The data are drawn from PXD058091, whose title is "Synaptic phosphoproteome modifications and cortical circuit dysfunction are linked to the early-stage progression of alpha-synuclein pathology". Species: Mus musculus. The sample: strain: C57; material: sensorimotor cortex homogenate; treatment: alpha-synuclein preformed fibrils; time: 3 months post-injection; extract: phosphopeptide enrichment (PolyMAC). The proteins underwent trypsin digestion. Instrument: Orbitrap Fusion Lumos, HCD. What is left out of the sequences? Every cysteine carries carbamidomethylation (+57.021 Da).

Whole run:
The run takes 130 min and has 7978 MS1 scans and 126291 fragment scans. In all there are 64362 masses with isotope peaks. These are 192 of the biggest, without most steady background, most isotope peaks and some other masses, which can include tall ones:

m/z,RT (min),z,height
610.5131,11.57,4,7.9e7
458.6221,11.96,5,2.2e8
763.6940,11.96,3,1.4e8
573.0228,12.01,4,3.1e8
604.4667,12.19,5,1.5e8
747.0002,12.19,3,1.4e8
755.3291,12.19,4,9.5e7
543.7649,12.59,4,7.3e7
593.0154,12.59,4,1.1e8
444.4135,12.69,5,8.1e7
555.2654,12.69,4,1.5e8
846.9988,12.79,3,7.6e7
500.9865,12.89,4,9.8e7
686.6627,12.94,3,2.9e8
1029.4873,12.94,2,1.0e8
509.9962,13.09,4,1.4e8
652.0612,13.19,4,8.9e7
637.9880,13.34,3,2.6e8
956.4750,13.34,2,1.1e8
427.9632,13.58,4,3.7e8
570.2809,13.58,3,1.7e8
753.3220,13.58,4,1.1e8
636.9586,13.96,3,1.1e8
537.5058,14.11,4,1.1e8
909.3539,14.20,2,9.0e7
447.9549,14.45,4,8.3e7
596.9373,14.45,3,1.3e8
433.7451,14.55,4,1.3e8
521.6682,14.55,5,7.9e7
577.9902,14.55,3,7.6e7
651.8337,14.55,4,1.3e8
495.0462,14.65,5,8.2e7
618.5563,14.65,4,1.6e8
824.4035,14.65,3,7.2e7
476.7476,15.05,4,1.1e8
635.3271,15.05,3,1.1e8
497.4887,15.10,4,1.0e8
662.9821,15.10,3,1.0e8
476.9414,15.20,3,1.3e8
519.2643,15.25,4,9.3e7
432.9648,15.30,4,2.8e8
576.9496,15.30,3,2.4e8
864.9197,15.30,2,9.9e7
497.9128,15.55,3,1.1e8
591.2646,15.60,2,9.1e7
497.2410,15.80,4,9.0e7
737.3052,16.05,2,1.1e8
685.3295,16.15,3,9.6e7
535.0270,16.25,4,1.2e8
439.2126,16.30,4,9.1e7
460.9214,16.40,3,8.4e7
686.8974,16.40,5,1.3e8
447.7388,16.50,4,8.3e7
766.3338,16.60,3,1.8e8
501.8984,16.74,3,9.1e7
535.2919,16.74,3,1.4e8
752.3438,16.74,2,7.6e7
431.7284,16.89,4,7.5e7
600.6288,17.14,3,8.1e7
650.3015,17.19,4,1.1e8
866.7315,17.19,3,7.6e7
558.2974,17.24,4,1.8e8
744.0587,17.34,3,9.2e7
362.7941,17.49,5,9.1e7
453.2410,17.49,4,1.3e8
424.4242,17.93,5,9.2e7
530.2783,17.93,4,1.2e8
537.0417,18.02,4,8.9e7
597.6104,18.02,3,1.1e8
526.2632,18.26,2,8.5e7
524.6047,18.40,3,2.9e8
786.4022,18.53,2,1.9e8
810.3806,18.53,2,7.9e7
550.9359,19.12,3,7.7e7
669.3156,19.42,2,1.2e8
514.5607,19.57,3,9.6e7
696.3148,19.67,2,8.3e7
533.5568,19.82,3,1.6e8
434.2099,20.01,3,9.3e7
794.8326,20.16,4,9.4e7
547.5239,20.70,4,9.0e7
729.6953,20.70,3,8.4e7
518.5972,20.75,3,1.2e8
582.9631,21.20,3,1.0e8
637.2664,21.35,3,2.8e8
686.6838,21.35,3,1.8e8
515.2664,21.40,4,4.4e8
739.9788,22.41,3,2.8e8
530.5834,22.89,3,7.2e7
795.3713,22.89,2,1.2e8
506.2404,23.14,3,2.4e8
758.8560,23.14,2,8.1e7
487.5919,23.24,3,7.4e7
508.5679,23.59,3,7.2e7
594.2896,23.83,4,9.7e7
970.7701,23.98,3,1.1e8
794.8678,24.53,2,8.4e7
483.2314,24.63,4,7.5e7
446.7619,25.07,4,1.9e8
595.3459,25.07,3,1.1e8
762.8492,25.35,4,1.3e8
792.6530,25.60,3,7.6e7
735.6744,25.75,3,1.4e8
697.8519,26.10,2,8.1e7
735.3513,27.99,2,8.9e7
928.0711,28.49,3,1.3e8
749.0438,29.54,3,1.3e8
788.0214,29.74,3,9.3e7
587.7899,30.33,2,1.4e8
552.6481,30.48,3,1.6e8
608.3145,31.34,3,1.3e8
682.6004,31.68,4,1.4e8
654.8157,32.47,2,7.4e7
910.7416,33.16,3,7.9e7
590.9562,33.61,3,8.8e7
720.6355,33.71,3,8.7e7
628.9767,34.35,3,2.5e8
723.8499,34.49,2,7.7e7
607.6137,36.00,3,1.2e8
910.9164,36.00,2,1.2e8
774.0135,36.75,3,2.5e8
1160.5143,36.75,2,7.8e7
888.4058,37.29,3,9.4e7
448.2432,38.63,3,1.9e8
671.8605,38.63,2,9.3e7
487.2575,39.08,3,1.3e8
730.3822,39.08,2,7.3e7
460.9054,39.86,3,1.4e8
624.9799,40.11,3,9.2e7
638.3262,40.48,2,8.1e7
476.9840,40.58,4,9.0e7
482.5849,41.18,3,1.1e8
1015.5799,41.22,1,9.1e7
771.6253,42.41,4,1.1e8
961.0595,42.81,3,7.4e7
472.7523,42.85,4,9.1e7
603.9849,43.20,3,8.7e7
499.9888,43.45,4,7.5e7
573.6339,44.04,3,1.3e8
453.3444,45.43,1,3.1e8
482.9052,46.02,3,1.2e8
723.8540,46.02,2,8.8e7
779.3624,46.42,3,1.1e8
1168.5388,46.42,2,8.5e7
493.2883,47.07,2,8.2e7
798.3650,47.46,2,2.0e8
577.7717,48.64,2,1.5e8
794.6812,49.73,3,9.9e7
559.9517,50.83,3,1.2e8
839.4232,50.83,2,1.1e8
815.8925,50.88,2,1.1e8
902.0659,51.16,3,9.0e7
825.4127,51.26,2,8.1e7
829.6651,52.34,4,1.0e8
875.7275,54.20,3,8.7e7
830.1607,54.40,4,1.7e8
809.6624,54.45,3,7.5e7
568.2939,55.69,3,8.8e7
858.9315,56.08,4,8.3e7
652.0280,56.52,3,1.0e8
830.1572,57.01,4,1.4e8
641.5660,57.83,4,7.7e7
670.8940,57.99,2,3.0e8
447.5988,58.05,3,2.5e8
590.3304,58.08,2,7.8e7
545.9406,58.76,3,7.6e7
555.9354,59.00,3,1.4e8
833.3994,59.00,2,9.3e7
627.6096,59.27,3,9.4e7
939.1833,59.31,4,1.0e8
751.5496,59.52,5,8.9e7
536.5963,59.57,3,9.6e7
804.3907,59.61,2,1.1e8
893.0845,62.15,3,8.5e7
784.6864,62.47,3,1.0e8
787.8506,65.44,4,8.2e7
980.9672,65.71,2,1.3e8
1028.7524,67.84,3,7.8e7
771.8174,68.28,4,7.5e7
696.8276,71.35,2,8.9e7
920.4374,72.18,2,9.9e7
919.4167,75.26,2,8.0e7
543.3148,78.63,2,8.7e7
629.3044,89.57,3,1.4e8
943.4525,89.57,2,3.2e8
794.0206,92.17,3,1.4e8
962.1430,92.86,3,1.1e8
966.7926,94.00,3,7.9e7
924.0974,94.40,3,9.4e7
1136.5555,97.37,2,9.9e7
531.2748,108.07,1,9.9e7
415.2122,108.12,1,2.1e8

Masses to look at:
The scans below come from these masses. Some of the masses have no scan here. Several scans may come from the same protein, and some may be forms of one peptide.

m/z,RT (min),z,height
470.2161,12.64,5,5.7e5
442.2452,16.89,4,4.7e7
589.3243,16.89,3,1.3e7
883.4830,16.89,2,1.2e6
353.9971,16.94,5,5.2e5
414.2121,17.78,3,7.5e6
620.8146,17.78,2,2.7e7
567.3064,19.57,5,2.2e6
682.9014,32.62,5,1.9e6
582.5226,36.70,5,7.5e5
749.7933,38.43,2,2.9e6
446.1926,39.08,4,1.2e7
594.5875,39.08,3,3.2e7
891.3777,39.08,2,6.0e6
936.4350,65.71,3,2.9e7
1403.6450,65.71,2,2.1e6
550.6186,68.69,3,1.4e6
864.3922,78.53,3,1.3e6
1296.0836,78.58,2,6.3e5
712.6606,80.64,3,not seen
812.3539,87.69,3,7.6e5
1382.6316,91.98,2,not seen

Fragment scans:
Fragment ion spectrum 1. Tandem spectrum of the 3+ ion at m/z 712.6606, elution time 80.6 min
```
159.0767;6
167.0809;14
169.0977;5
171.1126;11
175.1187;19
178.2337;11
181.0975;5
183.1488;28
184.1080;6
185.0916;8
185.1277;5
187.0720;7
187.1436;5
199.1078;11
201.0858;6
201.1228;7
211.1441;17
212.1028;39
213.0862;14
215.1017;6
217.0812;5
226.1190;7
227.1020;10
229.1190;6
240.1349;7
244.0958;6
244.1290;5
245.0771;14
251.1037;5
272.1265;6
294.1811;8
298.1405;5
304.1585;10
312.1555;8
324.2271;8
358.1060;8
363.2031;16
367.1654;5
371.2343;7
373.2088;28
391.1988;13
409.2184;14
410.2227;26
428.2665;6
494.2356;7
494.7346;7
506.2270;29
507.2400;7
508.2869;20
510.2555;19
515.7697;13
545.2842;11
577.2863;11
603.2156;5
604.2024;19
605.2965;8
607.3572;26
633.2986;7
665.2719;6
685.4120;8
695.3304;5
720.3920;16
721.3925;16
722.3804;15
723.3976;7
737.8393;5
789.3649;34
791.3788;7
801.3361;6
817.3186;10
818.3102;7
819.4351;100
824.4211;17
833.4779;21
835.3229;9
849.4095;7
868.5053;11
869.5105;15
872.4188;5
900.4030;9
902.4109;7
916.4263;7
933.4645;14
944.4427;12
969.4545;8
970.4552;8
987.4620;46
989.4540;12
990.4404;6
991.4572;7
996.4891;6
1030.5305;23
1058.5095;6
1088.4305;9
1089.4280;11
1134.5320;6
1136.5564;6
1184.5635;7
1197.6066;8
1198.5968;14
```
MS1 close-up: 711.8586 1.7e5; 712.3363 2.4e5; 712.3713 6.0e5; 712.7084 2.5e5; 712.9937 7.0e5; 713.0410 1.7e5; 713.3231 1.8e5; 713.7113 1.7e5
Sequence: QPS[Phospho]LDVDVGDPNPDVVSFR (prob. 0.99)
Source protein: Dual specificity calcium/calmodulin-dependent 3',5'-cyclic nucleotide phosphodiesterase 1B (Pde1b, Q01065)
Explained peaks: [(175.1187, "y1"), (226.1190, "b2"), (312.1555, "internal PDV"), (409.2184, "y3"), (410.2227, "y7^2"), (508.2869, "y4"), (515.7697, "y9^2"), (603.2156, "b5-H2O"), (604.2024, "b5-NH3"), (607.3572, "y5"), (722.3804, "y6"), (817.3186, "b7-H2O"), (819.4351, "y7"), (835.3229, "b7"), (1030.5305, "y9"), (1088.4305, "b10-H2O"), (1089.4280, "b10-H2O M+1"), (1184.5635, "y11-H2O")]

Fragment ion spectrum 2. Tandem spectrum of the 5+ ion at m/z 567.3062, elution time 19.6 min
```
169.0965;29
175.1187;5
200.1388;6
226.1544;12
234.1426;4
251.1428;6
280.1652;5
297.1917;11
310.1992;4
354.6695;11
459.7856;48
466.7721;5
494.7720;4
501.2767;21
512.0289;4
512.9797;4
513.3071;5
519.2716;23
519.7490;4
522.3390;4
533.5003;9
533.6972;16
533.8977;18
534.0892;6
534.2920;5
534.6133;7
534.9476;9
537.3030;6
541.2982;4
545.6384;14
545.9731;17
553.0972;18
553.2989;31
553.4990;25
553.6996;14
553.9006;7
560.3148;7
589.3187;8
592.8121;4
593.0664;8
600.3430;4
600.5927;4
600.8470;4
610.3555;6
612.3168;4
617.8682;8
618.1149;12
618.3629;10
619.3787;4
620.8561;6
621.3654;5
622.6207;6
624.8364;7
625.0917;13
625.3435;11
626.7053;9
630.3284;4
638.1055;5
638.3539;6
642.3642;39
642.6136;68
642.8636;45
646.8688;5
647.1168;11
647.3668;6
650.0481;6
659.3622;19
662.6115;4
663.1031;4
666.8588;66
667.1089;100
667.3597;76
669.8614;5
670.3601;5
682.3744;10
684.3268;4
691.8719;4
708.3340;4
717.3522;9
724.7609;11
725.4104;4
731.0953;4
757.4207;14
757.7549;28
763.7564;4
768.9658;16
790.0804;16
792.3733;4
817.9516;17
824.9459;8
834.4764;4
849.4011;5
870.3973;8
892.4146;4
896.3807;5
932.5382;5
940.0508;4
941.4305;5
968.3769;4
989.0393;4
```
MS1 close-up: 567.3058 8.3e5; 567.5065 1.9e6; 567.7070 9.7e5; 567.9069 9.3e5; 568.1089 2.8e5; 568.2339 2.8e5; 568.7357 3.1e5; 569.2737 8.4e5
Sequence: APPAKPKS[Phospho]PLMPAKPRS[Phospho]PPRPAKPR (prob. 0.90)
Source protein: Myelin-associated oligodendrocyte basic protein (Mobp, Q9D2P8)
Explained peaks: [(169.0965, "b2"), (175.1187, "y1"), (459.7856, "y8^2"), (534.2920, "b10^2"), (545.6384, "y14^3"), (545.9731, "y14^3 M+1"), (553.0972, "y24^5"), (553.2989, "y24^5 M+1"), (553.4990, "y24^5 M+2"), (553.6996, "y24^5 M+3"), (589.3187, "y15^3"), (659.3622, "y17^3"), (669.8614, "y11^2"), (670.3601, "y11^2 M+1"), (768.9658, "y14-H3PO4^2"), (790.0804, "y20^3"), (817.9516, "y14^2")]

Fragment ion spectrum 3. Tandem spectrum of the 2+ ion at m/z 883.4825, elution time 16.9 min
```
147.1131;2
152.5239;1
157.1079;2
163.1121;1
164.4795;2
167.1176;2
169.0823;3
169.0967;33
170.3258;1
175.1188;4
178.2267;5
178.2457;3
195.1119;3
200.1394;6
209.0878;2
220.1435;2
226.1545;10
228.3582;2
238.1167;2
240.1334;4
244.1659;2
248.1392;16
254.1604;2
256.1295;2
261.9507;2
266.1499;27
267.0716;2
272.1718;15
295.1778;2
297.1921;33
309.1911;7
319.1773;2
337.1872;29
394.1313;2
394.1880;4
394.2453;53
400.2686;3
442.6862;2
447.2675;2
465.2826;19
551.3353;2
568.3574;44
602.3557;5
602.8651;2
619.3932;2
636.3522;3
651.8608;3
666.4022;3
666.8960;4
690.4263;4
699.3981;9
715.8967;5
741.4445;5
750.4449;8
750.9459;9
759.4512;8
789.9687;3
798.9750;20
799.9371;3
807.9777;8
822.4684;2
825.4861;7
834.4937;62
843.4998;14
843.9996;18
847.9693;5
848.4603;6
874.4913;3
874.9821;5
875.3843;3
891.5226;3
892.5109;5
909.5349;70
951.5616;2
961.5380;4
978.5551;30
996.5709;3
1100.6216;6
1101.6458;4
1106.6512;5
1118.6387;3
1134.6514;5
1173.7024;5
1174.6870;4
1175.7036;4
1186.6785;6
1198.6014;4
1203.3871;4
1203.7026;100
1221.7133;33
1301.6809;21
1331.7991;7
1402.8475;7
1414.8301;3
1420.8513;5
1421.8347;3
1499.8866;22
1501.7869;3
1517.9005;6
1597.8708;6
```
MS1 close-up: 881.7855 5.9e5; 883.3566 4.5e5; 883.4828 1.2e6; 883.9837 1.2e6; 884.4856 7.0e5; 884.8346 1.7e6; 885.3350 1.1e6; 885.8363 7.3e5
Sequence: APPAKPKS[Phospho]PLMPAKPR (prob. 0.99)
Source protein: Myelin-associated oligodendrocyte basic protein (Mobp, Q9D2P8)
Explained peaks: [(157.1079, "y1-H2O"), (167.1176, "internal PP-CO"), (169.0967, "b2"), (175.1188, "y1"), (195.1119, "internal PP"), (200.1394, "internal AK"), (226.1545, "internal KP"), (248.1392, "b3-H2O"), (254.1604, "y2-H2O"), (266.1499, "b3"), (272.1718, "y2"), (297.1921, "internal PAK"), (309.1911, "a4"), (319.1773, "b4-H2O"), (337.1872, "b4"), (394.2453, "internal PPAK"), (400.2686, "y3"), (447.2675, "b5-H2O"), (465.2826, "b5"), (551.3353, "y5-NH3"), (568.3574, "y5"), (602.3557, "y11-H3PO4^2"), (619.3932, "internal PPAKPK"), (666.4022, "y12-H3PO4^2"), (690.4263, "b7"), (699.3981, "y6"), (750.4449, "y14-H3PO4^2"), (750.9459, "y14-H3PO4^2 M+1"), (759.4512, "b8-H3PO4"), (798.9750, "y15-H3PO4^2"), (834.4937, "prec-H3PO4^2"), (847.9693, "y15^2"), (892.5109, "y8-NH3"), (909.5349, "y8"), (978.5551, "y9-H3PO4"), (1100.6216, "b11-H3PO4"), (1106.6512, "y10-H3PO4"), (1198.6014, "b11"), (1203.7026, "y11-H3PO4"), (1301.6809, "y11"), (1331.7991, "y12-H3PO4"), (1402.8475, "y13-H3PO4"), (1499.8866, "y14-H3PO4"), (1597.8708, "y14")]

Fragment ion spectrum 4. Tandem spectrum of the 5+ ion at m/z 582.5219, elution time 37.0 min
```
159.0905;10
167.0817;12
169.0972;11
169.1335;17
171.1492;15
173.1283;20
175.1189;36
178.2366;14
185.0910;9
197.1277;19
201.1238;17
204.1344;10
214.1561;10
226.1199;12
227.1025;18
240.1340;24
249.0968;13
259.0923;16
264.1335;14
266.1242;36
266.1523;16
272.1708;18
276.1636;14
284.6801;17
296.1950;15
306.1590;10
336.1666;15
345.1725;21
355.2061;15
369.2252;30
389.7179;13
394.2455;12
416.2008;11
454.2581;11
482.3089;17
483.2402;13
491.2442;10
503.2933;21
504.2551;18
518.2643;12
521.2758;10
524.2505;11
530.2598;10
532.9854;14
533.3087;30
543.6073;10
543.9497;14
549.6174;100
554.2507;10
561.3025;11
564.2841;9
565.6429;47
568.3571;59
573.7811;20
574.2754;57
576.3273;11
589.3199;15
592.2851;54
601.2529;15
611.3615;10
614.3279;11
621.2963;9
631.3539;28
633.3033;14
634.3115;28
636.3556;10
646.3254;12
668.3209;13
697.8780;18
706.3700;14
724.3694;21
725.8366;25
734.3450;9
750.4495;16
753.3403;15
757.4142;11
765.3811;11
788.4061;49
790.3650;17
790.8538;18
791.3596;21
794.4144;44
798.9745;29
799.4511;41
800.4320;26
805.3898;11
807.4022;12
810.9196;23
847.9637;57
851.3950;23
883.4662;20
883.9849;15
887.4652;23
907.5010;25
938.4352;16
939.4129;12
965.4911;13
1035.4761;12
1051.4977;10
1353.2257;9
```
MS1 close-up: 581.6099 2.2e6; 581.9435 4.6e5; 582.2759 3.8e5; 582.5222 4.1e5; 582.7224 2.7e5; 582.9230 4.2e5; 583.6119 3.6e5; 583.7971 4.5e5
Sequence: HQPAASPVVVRAPPAKPKS[Phospho]PLMPAKPR selected as M+1 (prob. 0.90)
Source protein: Myelin-associated oligodendrocyte basic protein (Mobp, Q9D2P8)
Explained peaks: [(175.1189, "y1"), (240.1340, "internal PAA"), (249.0968, "b2-NH3"), (266.1242, "b2"), (266.1523, "internal APP"), (272.1708, "y2"), (276.1636, "y5-NH3^2"), (284.6801, "y5^2"), (296.1950, "internal PVV"), (336.1666, "b7-H2O^2"), (345.1725, "b7^2"), (394.2455, "internal PPAK"), (416.2008, "b4-H2O"), (530.2598, "y9-NH3^2"), (565.6429, "y15^3"), (568.3571, "y5"), (574.2754, "b6-H2O"), (589.3199, "y16^3"), (592.2851, "b6"), (611.3615, "b18^3"), (750.4495, "y14-H3PO4^2"), (788.4061, "b8"), (798.9745, "y15-H3PO4^2"), (847.9637, "y15^2"), (883.4662, "y16^2"), (887.4652, "b9")]

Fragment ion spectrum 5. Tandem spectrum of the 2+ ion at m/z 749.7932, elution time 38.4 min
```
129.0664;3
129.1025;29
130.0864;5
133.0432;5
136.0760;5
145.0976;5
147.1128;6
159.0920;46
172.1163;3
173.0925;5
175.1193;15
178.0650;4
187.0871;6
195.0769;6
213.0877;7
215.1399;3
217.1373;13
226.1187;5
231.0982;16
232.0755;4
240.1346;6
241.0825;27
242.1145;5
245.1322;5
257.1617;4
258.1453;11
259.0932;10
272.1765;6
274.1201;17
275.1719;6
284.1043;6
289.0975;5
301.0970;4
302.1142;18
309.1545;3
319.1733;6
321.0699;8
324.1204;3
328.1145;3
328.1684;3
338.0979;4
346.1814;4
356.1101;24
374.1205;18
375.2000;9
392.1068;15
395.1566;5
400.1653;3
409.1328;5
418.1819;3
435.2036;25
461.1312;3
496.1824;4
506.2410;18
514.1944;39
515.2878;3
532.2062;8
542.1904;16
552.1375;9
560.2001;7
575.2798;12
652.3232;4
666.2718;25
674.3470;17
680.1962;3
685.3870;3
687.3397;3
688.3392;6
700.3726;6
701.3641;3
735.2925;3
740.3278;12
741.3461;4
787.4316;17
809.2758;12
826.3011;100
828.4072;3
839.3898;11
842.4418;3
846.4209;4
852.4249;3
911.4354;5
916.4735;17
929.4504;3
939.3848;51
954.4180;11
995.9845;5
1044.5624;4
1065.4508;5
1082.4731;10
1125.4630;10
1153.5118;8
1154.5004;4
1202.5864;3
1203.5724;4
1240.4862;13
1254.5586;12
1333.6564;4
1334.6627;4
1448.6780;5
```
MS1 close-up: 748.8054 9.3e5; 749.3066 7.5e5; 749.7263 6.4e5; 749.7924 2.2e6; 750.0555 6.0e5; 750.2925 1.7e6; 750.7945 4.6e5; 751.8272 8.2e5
Sequence: EEDWICCACQK (prob. 0.99)
Source protein: Myelin-associated oligodendrocyte basic protein (Mobp, Q9D2P8)
Explained peaks: [(129.1025, "y1-H2O"), (130.0864, "y1-NH3"), (133.0432, "imm(C(cam))"), (147.1128, "y1"), (159.0920, "imm(W)"), (231.0982, "a2"), (232.0755, "internal CA"), (241.0825, "b2-H2O"), (257.1617, "y2-H2O"), (258.1453, "y2-NH3"), (259.0932, "b2"), (274.1201, "internal IC"), (275.1719, "y2"), (289.0975, "internal CQ"), (302.1142, "internal DW"), (321.0699, "internal CC"), (356.1101, "b3-H2O"), (374.1205, "b3"), (392.1068, "internal CCA"), (435.2036, "y3"), (506.2410, "y4"), (532.2062, "a4"), (542.1904, "b4-H2O"), (552.1375, "internal CCAC"), (560.2001, "b4"), (666.2718, "y5"), (809.2758, "y6-NH3"), (826.3011, "y6"), (939.3848, "y7"), (1125.4630, "y8"), (1240.4862, "y9")]
Probably co-isolated: MLTAQDVSYDEAR/2 at m/z 749.85, with y1 175.1193, b2 245.1322, b3 346.1814, y3 375.2000, y6 740.3278, y7 839.3898, y8 954.4180, y9 1082.4731, y10 1153.5118, y11 1254.5586

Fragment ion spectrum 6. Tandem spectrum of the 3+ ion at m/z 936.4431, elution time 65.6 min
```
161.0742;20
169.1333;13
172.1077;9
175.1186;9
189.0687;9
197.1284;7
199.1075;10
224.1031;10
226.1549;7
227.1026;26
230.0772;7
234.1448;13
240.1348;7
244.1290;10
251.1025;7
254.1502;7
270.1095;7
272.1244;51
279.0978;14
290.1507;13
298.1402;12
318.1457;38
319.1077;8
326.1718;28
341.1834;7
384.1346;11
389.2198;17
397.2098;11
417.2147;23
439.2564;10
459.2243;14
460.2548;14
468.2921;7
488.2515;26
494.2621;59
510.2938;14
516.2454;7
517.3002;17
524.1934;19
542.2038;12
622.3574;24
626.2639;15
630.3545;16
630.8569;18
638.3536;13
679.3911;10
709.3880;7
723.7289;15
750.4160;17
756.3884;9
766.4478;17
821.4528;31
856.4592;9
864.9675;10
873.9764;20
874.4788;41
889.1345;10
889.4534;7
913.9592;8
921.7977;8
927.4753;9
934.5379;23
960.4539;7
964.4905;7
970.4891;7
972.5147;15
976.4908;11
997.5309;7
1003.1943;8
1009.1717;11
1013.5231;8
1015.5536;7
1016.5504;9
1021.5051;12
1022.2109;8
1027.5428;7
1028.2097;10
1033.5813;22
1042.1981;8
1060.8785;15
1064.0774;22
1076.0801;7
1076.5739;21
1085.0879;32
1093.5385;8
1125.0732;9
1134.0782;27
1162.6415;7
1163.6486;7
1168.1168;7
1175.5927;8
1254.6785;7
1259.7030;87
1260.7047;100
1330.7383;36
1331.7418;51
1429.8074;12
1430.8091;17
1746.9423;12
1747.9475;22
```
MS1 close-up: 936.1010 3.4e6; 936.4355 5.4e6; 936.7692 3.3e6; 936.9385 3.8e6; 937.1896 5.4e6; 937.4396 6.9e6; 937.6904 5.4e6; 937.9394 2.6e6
Sequence: GDVMSTACGT[Phospho]PGYVAPEVLAQKPYSK selected as M+1 (prob. 0.60); alternatively GDVMST[Phospho]ACGTPGYVAPEVLAQKPYSK selected as M+1 (prob. 0.15); alternatively GDVMS[Phospho]TACGTPGYVAPEVLAQKPYSK selected as M+1 (prob. 0.15)
Localization is not certain.
Source protein: Calcium/calmodulin-dependent protein kinase type 1D (Camk1d, Q8BW96)
Explained peaks, assuming the first: [(199.1075, "y3^2"), (234.1448, "y2"), (244.1290, "a3"), (272.1244, "b3"), (298.1402, "internal APE"), (318.1457, "internal PGY"), (326.1718, "internal PEV"), (389.2198, "internal KPY"), (397.2098, "y3"), (417.2147, "internal PGYV"), (439.2564, "internal PEVL"), (488.2515, "internal PGYVA"), (494.2621, "y4"), (510.2938, "internal PEVLA"), (622.3574, "y5"), (630.3545, "y11^2"), (630.8569, "y11^2 M+1"), (638.3536, "internal PEVLAQ"), (750.4160, "y6"), (821.4528, "y7"), (864.9675, "y16-H2O^2"), (873.9764, "y16^2"), (874.4788, "y16^2 M+1"), (934.5379, "y8"), (964.4905, "y17^2"), (1162.6415, "y10"), (1163.6486, "y10 M+1"), (1259.7030, "y11"), (1260.7047, "y11 M+1"), (1330.7383, "y12"), (1331.7418, "y12 M+1"), (1429.8074, "y13"), (1430.8091, "y13 M+1"), (1746.9423, "y16"), (1747.9475, "y16 M+1")]

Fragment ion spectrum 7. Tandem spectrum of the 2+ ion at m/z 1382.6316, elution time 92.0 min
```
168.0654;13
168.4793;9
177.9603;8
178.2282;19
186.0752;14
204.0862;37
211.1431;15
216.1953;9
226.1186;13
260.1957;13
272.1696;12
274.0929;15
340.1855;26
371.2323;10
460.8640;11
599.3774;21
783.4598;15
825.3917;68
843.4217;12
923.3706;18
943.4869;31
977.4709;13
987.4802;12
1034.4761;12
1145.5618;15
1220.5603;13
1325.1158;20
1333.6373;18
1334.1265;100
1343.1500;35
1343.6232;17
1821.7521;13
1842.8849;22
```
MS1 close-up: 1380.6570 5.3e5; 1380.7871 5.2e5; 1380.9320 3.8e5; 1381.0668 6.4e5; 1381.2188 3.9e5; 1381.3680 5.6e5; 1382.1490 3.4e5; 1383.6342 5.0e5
Sequence: [Acetyl]-MELS[Phospho]PRSPPEMLESDCPSPLELK (prob. 0.60); alternatively [Acetyl]-MELSPRS[Phospho]PPEMLESDCPSPLELK (prob. 0.30)
Localization is not certain.
Source protein: Dual specificity calcium/calmodulin-dependent 3',5'-cyclic nucleotide phosphodiesterase 1B (Pde1b, Q01065)
Explained peaks, assuming the first: [(260.1957, "y2"), (340.1855, "internal PLE"), (371.2323, "y3-H2O"), (599.3774, "y5"), (783.4598, "y7"), (825.3917, "b7-H3PO4"), (923.3706, "b7"), (943.4869, "y8"), (1034.4761, "y18-NH3^2"), (1145.5618, "y10"), (1333.6373, "prec-H3PO4^2"), (1821.7521, "b15")]

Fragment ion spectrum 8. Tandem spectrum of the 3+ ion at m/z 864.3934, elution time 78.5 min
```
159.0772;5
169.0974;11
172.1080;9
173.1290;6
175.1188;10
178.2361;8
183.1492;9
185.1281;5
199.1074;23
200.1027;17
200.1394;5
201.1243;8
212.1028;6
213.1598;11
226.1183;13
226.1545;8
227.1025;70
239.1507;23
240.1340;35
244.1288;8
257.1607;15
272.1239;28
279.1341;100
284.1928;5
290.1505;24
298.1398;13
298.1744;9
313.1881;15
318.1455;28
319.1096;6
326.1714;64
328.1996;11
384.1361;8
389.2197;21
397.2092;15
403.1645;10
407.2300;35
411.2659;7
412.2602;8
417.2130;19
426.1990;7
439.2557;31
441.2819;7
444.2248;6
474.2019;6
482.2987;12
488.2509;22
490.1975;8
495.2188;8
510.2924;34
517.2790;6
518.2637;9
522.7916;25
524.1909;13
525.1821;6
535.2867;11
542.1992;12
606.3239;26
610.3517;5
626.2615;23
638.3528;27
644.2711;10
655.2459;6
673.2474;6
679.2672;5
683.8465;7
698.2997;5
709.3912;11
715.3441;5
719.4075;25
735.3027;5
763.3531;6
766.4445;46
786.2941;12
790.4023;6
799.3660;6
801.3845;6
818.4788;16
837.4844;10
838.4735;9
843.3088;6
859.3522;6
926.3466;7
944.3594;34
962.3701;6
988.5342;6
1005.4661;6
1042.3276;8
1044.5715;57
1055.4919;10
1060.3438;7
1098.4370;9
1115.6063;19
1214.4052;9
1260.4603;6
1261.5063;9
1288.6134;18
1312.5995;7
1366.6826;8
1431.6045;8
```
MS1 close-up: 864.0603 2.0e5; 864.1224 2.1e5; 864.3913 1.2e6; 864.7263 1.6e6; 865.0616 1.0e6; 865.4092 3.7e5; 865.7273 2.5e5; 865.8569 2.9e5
Sequence: GDVMST[Phospho]ACGTPGYVAPEVLAQKPY (prob. 0.50); alternatively GDVMSTACGT[Phospho]PGYVAPEVLAQKPY (prob. 0.40); alternatively GDVMS[Phospho]TACGTPGYVAPEVLAQKPY (prob. 0.05)
Localization is not certain.
Source protein: Calcium/calmodulin-dependent protein kinase type 1D (Camk1d, Q8BW96)
Explained peaks, assuming the first: [(244.1288, "a3"), (272.1239, "b3"), (279.1341, "y2"), (298.1398, "internal APE"), (313.1881, "internal LAQ"), (318.1455, "internal VMS"), (319.1096, "internal CGT"), (326.1714, "internal PEV"), (328.1996, "internal AQK"), (389.2197, "y3-H2O"), (397.2092, "internal VAPE"), (403.1645, "b4"), (407.2300, "y3"), (417.2130, "internal PGYV"), (439.2557, "internal PEVL"), (441.2819, "internal LAQK"), (488.2509, "internal PGYVA"), (490.1975, "b5"), (510.2924, "internal PEVLA"), (517.2790, "y4-H2O"), (518.2637, "y4-NH3"), (522.7916, "y9^2"), (535.2867, "y4"), (606.3239, "y5"), (638.3528, "internal PEVLAQ"), (644.2711, "b7-H3PO4"), (719.4075, "y6"), (818.4788, "y7"), (962.3701, "b10-H3PO4"), (1042.3276, "b10-H2O"), (1044.5715, "y9"), (1060.3438, "b10"), (1115.6063, "y10")]

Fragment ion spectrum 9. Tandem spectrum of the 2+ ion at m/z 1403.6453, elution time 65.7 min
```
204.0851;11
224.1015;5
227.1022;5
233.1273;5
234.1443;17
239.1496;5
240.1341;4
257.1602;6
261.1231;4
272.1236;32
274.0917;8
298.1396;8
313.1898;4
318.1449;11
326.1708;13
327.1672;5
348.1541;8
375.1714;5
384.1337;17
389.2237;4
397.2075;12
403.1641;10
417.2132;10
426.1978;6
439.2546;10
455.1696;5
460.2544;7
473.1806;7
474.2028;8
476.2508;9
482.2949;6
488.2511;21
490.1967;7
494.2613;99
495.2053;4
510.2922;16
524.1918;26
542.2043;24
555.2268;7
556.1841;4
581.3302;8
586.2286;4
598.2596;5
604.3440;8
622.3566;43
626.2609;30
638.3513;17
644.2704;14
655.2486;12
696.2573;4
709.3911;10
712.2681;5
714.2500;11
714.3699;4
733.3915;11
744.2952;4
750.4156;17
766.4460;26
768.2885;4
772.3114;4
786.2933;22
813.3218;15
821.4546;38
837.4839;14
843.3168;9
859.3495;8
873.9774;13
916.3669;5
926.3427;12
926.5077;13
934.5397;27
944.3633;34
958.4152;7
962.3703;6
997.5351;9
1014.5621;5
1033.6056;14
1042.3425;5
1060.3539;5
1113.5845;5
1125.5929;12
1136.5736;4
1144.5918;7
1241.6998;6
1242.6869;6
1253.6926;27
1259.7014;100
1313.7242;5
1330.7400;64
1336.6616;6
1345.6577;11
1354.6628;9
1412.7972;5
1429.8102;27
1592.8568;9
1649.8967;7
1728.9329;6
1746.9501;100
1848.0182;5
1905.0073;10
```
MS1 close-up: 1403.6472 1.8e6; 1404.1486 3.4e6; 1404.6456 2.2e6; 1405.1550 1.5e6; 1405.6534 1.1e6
Sequence: GDVMST[Phospho]ACGTPGYVAPEVLAQKPYSK (prob. 0.75); alternatively GDVMSTACGT[Phospho]PGYVAPEVLAQKPYSK (prob. 0.15); alternatively GDVMS[Phospho]TACGTPGYVAPEVLAQKPYSK (prob. 0.05)
Localization is not certain.
Source protein: Calcium/calmodulin-dependent protein kinase type 1D (Camk1d, Q8BW96)
Explained peaks, assuming the first: [(227.1022, "internal PE"), (233.1273, "internal PY-CO"), (234.1443, "y2"), (257.1602, "internal QK"), (261.1231, "internal PY"), (272.1236, "b3"), (298.1396, "internal APE"), (313.1898, "internal LAQ"), (318.1449, "internal PGY"), (326.1708, "internal PEV"), (348.1541, "internal PYS"), (375.1714, "a4"), (397.2075, "y3"), (403.1641, "b4"), (417.2132, "internal PGYV"), (439.2546, "internal PEVL"), (476.2508, "y4-H2O"), (488.2511, "internal PGYVA"), (490.1967, "b5"), (494.2613, "y4"), (510.2922, "internal PEVLA"), (604.3440, "y5-H2O"), (622.3566, "y5"), (638.3513, "internal PEVLAQ"), (644.2704, "b7-H3PO4"), (733.3915, "y6-NH3"), (750.4156, "y6"), (821.4546, "y7"), (873.9774, "y16^2"), (934.5397, "y8"), (962.3703, "b10-H3PO4"), (1033.6056, "y9"), (1042.3425, "b10-H2O"), (1060.3539, "b10"), (1241.6998, "y11-H2O"), (1242.6869, "y11-NH3"), (1259.7014, "y11"), (1313.7242, "y12-NH3"), (1330.7400, "y12"), (1354.6628, "prec-H3PO4^2"), (1412.7972, "y13-NH3"), (1429.8102, "y13"), (1592.8568, "y14"), (1649.8967, "y15"), (1728.9329, "y16-H2O"), (1746.9501, "y16"), (1848.0182, "y17"), (1905.0073, "y18")]

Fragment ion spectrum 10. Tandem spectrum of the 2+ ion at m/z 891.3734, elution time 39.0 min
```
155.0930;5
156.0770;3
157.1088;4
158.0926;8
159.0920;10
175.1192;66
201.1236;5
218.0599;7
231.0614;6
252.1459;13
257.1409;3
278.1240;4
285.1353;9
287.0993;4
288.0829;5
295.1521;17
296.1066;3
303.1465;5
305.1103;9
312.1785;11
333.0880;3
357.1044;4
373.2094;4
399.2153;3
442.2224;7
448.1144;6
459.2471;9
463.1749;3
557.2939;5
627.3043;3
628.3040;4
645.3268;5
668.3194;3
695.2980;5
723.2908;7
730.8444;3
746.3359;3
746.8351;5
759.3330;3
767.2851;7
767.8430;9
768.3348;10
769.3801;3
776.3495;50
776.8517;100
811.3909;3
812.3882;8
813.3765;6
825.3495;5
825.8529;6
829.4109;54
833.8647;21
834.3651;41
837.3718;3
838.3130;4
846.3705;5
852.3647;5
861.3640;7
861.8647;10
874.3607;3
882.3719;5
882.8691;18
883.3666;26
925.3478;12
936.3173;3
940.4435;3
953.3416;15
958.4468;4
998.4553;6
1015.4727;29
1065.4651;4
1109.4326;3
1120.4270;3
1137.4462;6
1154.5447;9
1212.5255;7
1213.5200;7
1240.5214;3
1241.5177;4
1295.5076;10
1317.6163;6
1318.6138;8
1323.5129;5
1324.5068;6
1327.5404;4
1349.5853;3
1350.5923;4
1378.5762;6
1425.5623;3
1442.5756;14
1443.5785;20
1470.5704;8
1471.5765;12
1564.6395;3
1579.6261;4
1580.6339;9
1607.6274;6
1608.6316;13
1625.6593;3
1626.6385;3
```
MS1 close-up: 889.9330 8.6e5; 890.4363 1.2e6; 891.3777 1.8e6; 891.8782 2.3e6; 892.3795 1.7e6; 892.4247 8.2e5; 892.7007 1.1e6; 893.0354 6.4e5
Sequence: DDGCYRGEPSWFHR (prob. 0.99)
Source protein: Transgelin-3 (Tagln3, Q9R1Q8)
Explained peaks: [(157.1088, "y1-H2O"), (158.0926, "y1-NH3"), (159.0920, "imm(W)"), (175.1192, "y1"), (218.0599, "internal GC"), (231.0614, "b2"), (257.1409, "internal FH-CO"), (285.1353, "internal FH"), (288.0829, "b3"), (295.1521, "y2-NH3"), (312.1785, "y2"), (333.0880, "internal DGC"), (442.2224, "y3-NH3"), (448.1144, "b4"), (459.2471, "y3"), (628.3040, "y4-NH3"), (645.3268, "y4"), (767.2851, "b6"), (767.8430, "y12-NH3^2"), (776.3495, "y12^2"), (812.3882, "y6-NH3"), (825.3495, "y13-NH3^2"), (825.8529, "y13-NH3^2 M+1"), (829.4109, "y6"), (833.8647, "y13^2"), (834.3651, "y13^2 M+1"), (882.3719, "prec-H2O^2"), (882.8691, "prec-NH3^2"), (883.3666, "prec-NH3^2 M+1"), (925.3478, "a8"), (936.3173, "b8-NH3"), (940.4435, "y7-H2O"), (953.3416, "b8"), (958.4468, "y7"), (998.4553, "y8-NH3"), (1015.4727, "y8"), (1154.5447, "y9-NH3"), (1295.5076, "a11"), (1317.6163, "y10-NH3"), (1318.6138, "y10-NH3 M+1"), (1323.5129, "b11"), (1324.5068, "b11 M+1"), (1442.5756, "a12"), (1443.5785, "a12 M+1"), (1470.5704, "b12"), (1471.5765, "b12 M+1"), (1607.6274, "b13")]

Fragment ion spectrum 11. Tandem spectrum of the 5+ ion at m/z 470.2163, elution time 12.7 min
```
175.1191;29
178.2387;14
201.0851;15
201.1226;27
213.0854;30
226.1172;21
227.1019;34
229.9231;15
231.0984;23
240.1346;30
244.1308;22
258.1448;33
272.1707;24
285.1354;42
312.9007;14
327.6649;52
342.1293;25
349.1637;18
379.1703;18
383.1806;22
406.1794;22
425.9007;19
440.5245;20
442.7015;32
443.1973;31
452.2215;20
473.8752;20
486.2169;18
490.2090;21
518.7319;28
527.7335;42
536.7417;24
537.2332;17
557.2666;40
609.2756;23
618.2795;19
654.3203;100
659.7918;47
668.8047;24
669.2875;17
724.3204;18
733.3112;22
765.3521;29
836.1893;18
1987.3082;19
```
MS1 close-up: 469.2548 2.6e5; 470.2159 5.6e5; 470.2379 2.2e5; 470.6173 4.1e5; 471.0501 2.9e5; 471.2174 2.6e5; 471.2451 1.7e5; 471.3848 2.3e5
Sequence: FHNHPNHSTYTEVEPSGHEK (prob. 0.90)
Source protein: Plexin domain-containing protein 1 (Plxdc1, Q91ZV7)
Explained peaks: [(213.0854, "internal TE-H2O"), (227.1019, "internal EP"), (231.0984, "internal TE"), (258.1448, "y2-H2O"), (285.1354, "b2"), (327.6649, "y6^2"), (349.1637, "internal NHP"), (383.1806, "y7-H2O^2"), (442.7015, "b7^2"), (452.2215, "y4-H2O"), (486.2169, "b8^2"), (527.7335, "b9-H2O^2"), (536.7417, "b9^2"), (557.2666, "y5"), (609.2756, "b10-H2O^2"), (618.2795, "b10^2"), (654.3203, "y6"), (659.7918, "b11-H2O^2"), (668.8047, "b11^2"), (724.3204, "b12-H2O^2"), (733.3112, "b12^2"), (765.3521, "y7-H2O")]

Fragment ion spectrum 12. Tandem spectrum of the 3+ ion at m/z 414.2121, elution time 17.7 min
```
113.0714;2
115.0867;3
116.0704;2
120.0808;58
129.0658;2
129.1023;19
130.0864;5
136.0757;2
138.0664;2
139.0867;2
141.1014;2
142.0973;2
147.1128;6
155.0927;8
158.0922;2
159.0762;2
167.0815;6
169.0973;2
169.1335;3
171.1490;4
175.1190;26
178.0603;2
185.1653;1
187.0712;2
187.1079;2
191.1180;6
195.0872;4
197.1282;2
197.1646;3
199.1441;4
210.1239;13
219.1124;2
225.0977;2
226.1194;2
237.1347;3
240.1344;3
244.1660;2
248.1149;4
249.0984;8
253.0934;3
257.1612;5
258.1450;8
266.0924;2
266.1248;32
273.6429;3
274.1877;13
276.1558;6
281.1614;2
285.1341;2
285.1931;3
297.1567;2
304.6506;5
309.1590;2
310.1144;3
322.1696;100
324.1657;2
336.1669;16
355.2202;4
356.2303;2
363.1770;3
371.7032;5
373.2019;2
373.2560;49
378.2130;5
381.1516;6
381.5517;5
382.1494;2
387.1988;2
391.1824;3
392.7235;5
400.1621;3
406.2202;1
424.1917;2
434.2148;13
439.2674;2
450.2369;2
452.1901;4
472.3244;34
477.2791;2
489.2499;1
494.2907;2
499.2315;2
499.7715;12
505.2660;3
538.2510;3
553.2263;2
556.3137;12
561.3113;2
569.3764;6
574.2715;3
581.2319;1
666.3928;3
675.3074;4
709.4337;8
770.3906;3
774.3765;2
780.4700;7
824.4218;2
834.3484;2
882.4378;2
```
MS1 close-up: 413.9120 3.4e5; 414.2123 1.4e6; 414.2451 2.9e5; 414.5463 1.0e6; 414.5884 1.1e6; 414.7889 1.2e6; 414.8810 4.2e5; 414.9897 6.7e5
Sequence: HQPAAS[Phospho]PVVVR (prob. 0.99)
Source protein: Myelin-associated oligodendrocyte basic protein (Mobp, Q9D2P8)
Explained peaks: [(158.0922, "y1-NH3"), (175.1190, "y1"), (240.1344, "internal PAA"), (248.1149, "b2-H2O"), (249.0984, "b2-NH3"), (257.1612, "y2-NH3"), (266.1248, "b2"), (274.1877, "y2"), (285.1931, "y5^2"), (297.1567, "internal QPA"), (336.1669, "b7-H3PO4^2"), (355.2202, "y7-H3PO4^2"), (356.2303, "y3-NH3"), (363.1770, "b3"), (373.2560, "y3"), (381.5517, "prec-H3PO4^3"), (406.2202, "a4"), (434.2148, "b4"), (439.2674, "y9-H3PO4^2"), (472.3244, "y4"), (569.3764, "y5"), (574.2715, "b6-H3PO4"), (709.4337, "y7-H3PO4"), (770.3906, "b8-H3PO4"), (780.4700, "y8-H3PO4")]
Probably co-isolated: FAAGHDAEGSQSHVHFDEK/5 at m/z 414.59, with y1 147.1128, b2 219.1124, y2 276.1558, y3 391.1824, y4 538.2510, y5 675.3074, y6 774.3765

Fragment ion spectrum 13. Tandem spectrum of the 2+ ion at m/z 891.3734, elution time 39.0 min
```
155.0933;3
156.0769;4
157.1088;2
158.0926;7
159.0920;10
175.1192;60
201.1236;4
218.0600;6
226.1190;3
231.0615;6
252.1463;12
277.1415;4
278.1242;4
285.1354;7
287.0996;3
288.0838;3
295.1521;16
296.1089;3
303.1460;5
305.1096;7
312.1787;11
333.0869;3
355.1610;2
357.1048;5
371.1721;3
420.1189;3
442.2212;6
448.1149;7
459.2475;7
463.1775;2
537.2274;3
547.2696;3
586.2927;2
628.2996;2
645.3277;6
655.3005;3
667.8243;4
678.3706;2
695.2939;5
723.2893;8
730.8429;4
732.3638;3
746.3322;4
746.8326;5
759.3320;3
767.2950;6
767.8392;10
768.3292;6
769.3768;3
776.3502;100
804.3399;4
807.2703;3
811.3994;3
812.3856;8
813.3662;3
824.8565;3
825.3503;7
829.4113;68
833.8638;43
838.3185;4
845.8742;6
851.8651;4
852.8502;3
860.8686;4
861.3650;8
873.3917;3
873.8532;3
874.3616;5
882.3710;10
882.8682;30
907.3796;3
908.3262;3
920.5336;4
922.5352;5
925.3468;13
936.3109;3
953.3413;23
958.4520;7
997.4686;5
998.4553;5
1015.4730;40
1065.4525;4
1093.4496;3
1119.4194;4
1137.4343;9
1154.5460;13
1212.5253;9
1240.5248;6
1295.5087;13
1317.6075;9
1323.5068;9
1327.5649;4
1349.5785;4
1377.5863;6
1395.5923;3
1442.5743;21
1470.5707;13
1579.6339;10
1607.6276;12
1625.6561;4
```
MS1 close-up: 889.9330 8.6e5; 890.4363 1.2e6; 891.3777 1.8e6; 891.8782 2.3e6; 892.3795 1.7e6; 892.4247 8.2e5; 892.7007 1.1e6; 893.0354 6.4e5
The same precursor as scan 10 and at about the same time. Recurring here: that scan's y2, y3, y4, y6, y7, y8, y12^2 and y13^2.
Sequence: DDGCYRGEPSWFHR (prob. 0.99)
Source protein: Transgelin-3 (Tagln3, Q9R1Q8)
Explained peaks: [(157.1088, "y1-H2O"), (158.0926, "y1-NH3"), (159.0920, "imm(W)"), (175.1192, "y1"), (218.0600, "internal GC"), (231.0615, "b2"), (285.1354, "internal FH"), (288.0838, "b3"), (295.1521, "y2-NH3"), (312.1787, "y2"), (333.0869, "internal DGC"), (371.1721, "internal PSW"), (420.1189, "a4"), (442.2212, "y3-NH3"), (448.1149, "b4"), (459.2475, "y3"), (537.2274, "internal GCYR"), (586.2927, "y9^2"), (628.2996, "y4-NH3"), (645.3277, "y4"), (655.3005, "internal PSWFH"), (667.8243, "y10^2"), (732.3638, "y5"), (767.8392, "y12-NH3^2"), (776.3502, "y12^2"), (807.2703, "b7-NH3"), (811.3994, "y6-H2O"), (812.3856, "y6-NH3"), (824.8565, "y13-H2O^2"), (825.3503, "y13-NH3^2"), (829.4113, "y6"), (833.8638, "y13^2"), (882.3710, "prec-H2O^2"), (882.8682, "prec-NH3^2"), (925.3468, "a8"), (936.3109, "b8-NH3"), (953.3413, "b8"), (958.4520, "y7"), (997.4686, "y8-H2O"), (998.4553, "y8-NH3"), (1015.4730, "y8"), (1119.4194, "b10-H2O"), (1137.4343, "b10"), (1154.5460, "y9-NH3"), (1295.5087, "a11"), (1317.6075, "y10-NH3"), (1323.5068, "b11"), (1442.5743, "a12"), (1470.5707, "b12"), (1579.6339, "a13"), (1607.6276, "b13")]

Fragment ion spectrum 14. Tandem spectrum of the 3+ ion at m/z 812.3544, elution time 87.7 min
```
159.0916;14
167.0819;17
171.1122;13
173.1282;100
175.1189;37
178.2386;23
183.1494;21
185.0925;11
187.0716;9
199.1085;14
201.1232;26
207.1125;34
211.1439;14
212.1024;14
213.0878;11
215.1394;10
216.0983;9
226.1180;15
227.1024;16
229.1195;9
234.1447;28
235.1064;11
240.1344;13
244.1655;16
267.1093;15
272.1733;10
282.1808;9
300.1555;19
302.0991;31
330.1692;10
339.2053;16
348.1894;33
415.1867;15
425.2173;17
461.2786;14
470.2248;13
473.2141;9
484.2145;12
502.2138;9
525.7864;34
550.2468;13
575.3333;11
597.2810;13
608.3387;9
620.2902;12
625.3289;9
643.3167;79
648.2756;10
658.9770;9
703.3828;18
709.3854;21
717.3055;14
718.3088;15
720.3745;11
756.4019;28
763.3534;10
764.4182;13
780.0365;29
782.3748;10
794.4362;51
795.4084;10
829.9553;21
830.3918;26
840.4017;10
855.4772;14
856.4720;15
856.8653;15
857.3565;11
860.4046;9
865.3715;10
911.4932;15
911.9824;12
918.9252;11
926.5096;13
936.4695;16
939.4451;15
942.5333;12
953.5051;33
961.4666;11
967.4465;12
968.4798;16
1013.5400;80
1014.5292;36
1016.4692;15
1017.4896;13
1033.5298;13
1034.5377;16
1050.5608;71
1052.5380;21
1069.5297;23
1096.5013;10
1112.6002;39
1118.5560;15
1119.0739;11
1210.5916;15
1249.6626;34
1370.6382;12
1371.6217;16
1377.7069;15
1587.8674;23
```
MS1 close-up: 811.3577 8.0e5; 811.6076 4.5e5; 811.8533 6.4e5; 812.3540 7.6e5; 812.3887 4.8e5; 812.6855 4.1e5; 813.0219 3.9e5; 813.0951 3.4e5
Sequence: FSEHFS[Phospho]IHCCPPFTFLNSK (prob. 0.99)
Source protein: Myelin-associated oligodendrocyte basic protein (Mobp, Q9D2P8)
Explained peaks: [(207.1125, "a2"), (234.1447, "y2"), (235.1064, "b2"), (348.1894, "y3"), (461.2786, "y4"), (502.2138, "internal CPPF"), (525.7864, "y9^2"), (597.2810, "y10-NH3^2"), (608.3387, "y5"), (648.2756, "b5"), (703.3828, "internal PPFTFL"), (709.3854, "y6"), (717.3055, "b6-H3PO4"), (720.3745, "internal PFTFLN"), (830.3918, "b7-H3PO4"), (856.4720, "y7"), (865.3715, "b14-H3PO4^2"), (918.9252, "y15-H3PO4^2"), (936.4695, "y8-NH3"), (953.5051, "y8"), (967.4465, "b8-H3PO4"), (1033.5298, "y9-NH3"), (1034.5377, "y9-NH3 M+1"), (1050.5608, "y9"), (1210.5916, "y10"), (1370.6382, "y11")]

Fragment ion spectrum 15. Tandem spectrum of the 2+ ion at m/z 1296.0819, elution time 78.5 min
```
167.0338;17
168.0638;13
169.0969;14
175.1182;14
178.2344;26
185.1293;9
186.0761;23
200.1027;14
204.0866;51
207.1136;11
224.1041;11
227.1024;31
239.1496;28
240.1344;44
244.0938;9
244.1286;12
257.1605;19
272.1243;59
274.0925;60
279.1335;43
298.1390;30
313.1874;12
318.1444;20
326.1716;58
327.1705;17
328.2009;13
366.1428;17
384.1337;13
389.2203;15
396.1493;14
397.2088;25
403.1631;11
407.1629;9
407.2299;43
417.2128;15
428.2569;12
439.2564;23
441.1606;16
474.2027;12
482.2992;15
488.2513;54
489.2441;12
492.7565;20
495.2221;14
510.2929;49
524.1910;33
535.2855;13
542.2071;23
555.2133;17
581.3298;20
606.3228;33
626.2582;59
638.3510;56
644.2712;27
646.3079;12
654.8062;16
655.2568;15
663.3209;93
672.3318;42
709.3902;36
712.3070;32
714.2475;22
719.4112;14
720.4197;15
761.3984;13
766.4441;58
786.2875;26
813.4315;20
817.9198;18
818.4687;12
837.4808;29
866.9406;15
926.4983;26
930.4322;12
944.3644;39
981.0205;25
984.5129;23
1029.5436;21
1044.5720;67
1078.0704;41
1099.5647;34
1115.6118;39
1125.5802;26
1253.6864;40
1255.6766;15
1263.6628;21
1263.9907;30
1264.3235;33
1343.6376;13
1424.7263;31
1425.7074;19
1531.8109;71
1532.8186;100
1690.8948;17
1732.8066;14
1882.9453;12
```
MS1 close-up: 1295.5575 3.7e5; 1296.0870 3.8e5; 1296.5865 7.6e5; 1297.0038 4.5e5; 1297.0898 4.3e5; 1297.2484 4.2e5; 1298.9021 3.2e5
Sequence: GDVMSTACGT[Phospho]PGYVAPEVLAQKPY (prob. 0.45); alternatively GDVMS[Phospho]TACGTPGYVAPEVLAQKPY (prob. 0.25); alternatively GDVMST[Phospho]ACGTPGYVAPEVLAQKPY (prob. 0.20)
Localization is not certain.
Source protein: Calcium/calmodulin-dependent protein kinase type 1D (Camk1d, Q8BW96)
Explained peaks, assuming the first: [(244.1286, "a3"), (272.1243, "b3"), (279.1335, "y2"), (389.2203, "y3-H2O"), (403.1631, "b4"), (407.2299, "y3"), (535.2855, "y4"), (606.3228, "y5"), (644.2712, "b7-H2O"), (719.4112, "y6"), (818.4687, "y7"), (1044.5720, "y9"), (1115.6118, "y10"), (1531.8109, "y14"), (1532.8186, "y14 M+1")]

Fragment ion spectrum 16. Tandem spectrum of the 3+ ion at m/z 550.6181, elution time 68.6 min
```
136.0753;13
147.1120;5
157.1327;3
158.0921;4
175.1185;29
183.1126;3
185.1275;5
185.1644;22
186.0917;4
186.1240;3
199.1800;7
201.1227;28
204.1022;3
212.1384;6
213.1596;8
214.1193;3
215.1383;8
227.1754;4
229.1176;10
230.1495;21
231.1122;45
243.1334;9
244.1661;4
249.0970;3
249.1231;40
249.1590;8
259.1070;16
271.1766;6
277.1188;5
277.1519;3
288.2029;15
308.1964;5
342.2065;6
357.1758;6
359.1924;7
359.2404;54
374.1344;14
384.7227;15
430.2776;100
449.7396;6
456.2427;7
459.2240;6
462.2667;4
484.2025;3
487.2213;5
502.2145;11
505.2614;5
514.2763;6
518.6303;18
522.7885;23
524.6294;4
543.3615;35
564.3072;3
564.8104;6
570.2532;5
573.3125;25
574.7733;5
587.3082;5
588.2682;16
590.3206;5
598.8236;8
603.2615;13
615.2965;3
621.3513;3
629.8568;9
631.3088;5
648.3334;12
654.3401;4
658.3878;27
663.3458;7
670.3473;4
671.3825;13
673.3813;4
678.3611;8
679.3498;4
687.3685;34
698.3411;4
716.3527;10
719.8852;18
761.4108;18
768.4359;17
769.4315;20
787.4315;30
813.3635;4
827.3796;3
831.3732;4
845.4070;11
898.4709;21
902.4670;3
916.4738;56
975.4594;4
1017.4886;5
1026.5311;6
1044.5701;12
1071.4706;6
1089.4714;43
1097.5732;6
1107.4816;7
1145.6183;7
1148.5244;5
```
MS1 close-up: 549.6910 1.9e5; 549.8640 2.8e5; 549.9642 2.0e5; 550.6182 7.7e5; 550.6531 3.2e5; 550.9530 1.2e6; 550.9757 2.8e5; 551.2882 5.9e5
Sequence: EFDLTKEEDLAALR (prob. 0.99)
Source protein: Dynamin-like GTPase OPA1, mitochondrial (Opa1, P58281)
Explained peaks: [(157.1327, "internal LA-CO"), (158.0921, "y1-NH3"), (175.1185, "y1"), (185.1275, "internal LA"), (201.1227, "internal DL-CO"), (212.1384, "internal TK-H2O"), (215.1383, "internal LT"), (229.1176, "internal DL"), (230.1495, "internal TK"), (249.1231, "a2"), (259.1070, "b2-H2O"), (271.1766, "y2-NH3"), (277.1188, "b2"), (288.2029, "y2"), (359.1924, "internal TKE"), (359.2404, "y3"), (374.1344, "b3-H2O"), (430.2776, "y4"), (449.7396, "y8-H2O^2"), (487.2213, "b4-H2O"), (502.2145, "internal KEED"), (514.2763, "y9-NH3^2"), (522.7885, "y9^2"), (543.3615, "y5"), (564.3072, "y10-H2O^2"), (573.3125, "y10^2"), (588.2682, "b5-H2O"), (629.8568, "y11^2"), (658.3878, "y6"), (678.3611, "y12-H2O^2"), (687.3685, "y12^2"), (787.4315, "y7"), (845.4070, "b7-H2O"), (898.4709, "y8-H2O"), (916.4738, "y8"), (1044.5701, "y9"), (1089.4714, "b9-H2O"), (1107.4816, "b9"), (1145.6183, "y10")]
Probably co-isolated: LVLEVAQHLGESTVR/3 at m/z 550.98, with b2 213.1596, y4 462.2667, y6 648.3334, y7 761.4108, y9 1026.5311, y10 1097.5732

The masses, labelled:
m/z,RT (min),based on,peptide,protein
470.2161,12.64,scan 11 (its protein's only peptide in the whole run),FHNHPNHSTYTEVEPSGHEK,Plxdc1 (rests on one peptide)
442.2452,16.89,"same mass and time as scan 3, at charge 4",APPAKPKS[Phospho]PLMPAKPR,Mobp
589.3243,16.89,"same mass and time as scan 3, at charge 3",APPAKPKS[Phospho]PLMPAKPR,Mobp
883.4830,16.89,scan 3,APPAKPKS[Phospho]PLMPAKPR,Mobp
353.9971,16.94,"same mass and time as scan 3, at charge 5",APPAKPKS[Phospho]PLMPAKPR,Mobp
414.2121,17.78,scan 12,HQPAAS[Phospho]PVVVR,Mobp
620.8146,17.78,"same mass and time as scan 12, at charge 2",HQPAAS[Phospho]PVVVR,Mobp
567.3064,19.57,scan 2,APPAKPKS[Phospho]PLMPAKPRS[Phospho]PPRPAKPR,Mobp
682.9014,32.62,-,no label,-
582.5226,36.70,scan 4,HQPAASPVVVRAPPAKPKS[Phospho]PLMPAKPR selected as M+1,Mobp
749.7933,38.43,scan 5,EEDWICCACQK,Mobp
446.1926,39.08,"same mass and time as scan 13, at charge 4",DDGCYRGEPSWFHR,Tagln3
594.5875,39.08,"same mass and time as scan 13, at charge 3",DDGCYRGEPSWFHR,Tagln3
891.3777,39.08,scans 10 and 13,DDGCYRGEPSWFHR,Tagln3
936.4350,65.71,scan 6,GDVMSTACGT[Phospho]PGYVAPEVLAQKPYSK selected as M+1 (site uncertain),Camk1d
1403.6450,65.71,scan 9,GDVMST[Phospho]ACGTPGYVAPEVLAQKPYSK (site uncertain),Camk1d
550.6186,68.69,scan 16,EFDLTKEEDLAALR,Opa1
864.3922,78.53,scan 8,GDVMST[Phospho]ACGTPGYVAPEVLAQKPY (site uncertain),Camk1d
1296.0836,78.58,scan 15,GDVMSTACGT[Phospho]PGYVAPEVLAQKPY (site uncertain),Camk1d
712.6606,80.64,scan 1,QPS[Phospho]LDVDVGDPNPDVVSFR,Pde1b
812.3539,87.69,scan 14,FSEHFS[Phospho]IHCCPPFTFLNSK,Mobp
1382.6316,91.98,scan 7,[Acetyl]-MELS[Phospho]PRSPPEMLESDCPSPLELK (site uncertain),Pde1b

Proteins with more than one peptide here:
- Scans 1 and 7: 2 peptides of Dual specificity calcium/calmodulin-dependent 3',5'-cyclic nucleotide phosphodiesterase 1B (Pde1b, Q01065). These scans cover residues 1-23 and 463-481 of its 535 residues.
- Scans 2, 3, 4, 5, 12 and 14: 6 peptides of Myelin-associated oligodendrocyte basic protein (Mobp, Q9D2P8). These scans cover residues 18-36, 57-67 and 80-115 of its 170 residues.
- Scans 6, 8, 9 and 15: 2 peptides of Calcium/calmodulin-dependent protein kinase type 1D (Camk1d, Q8BW96). These scans cover residues 175-200 of its 385 residues.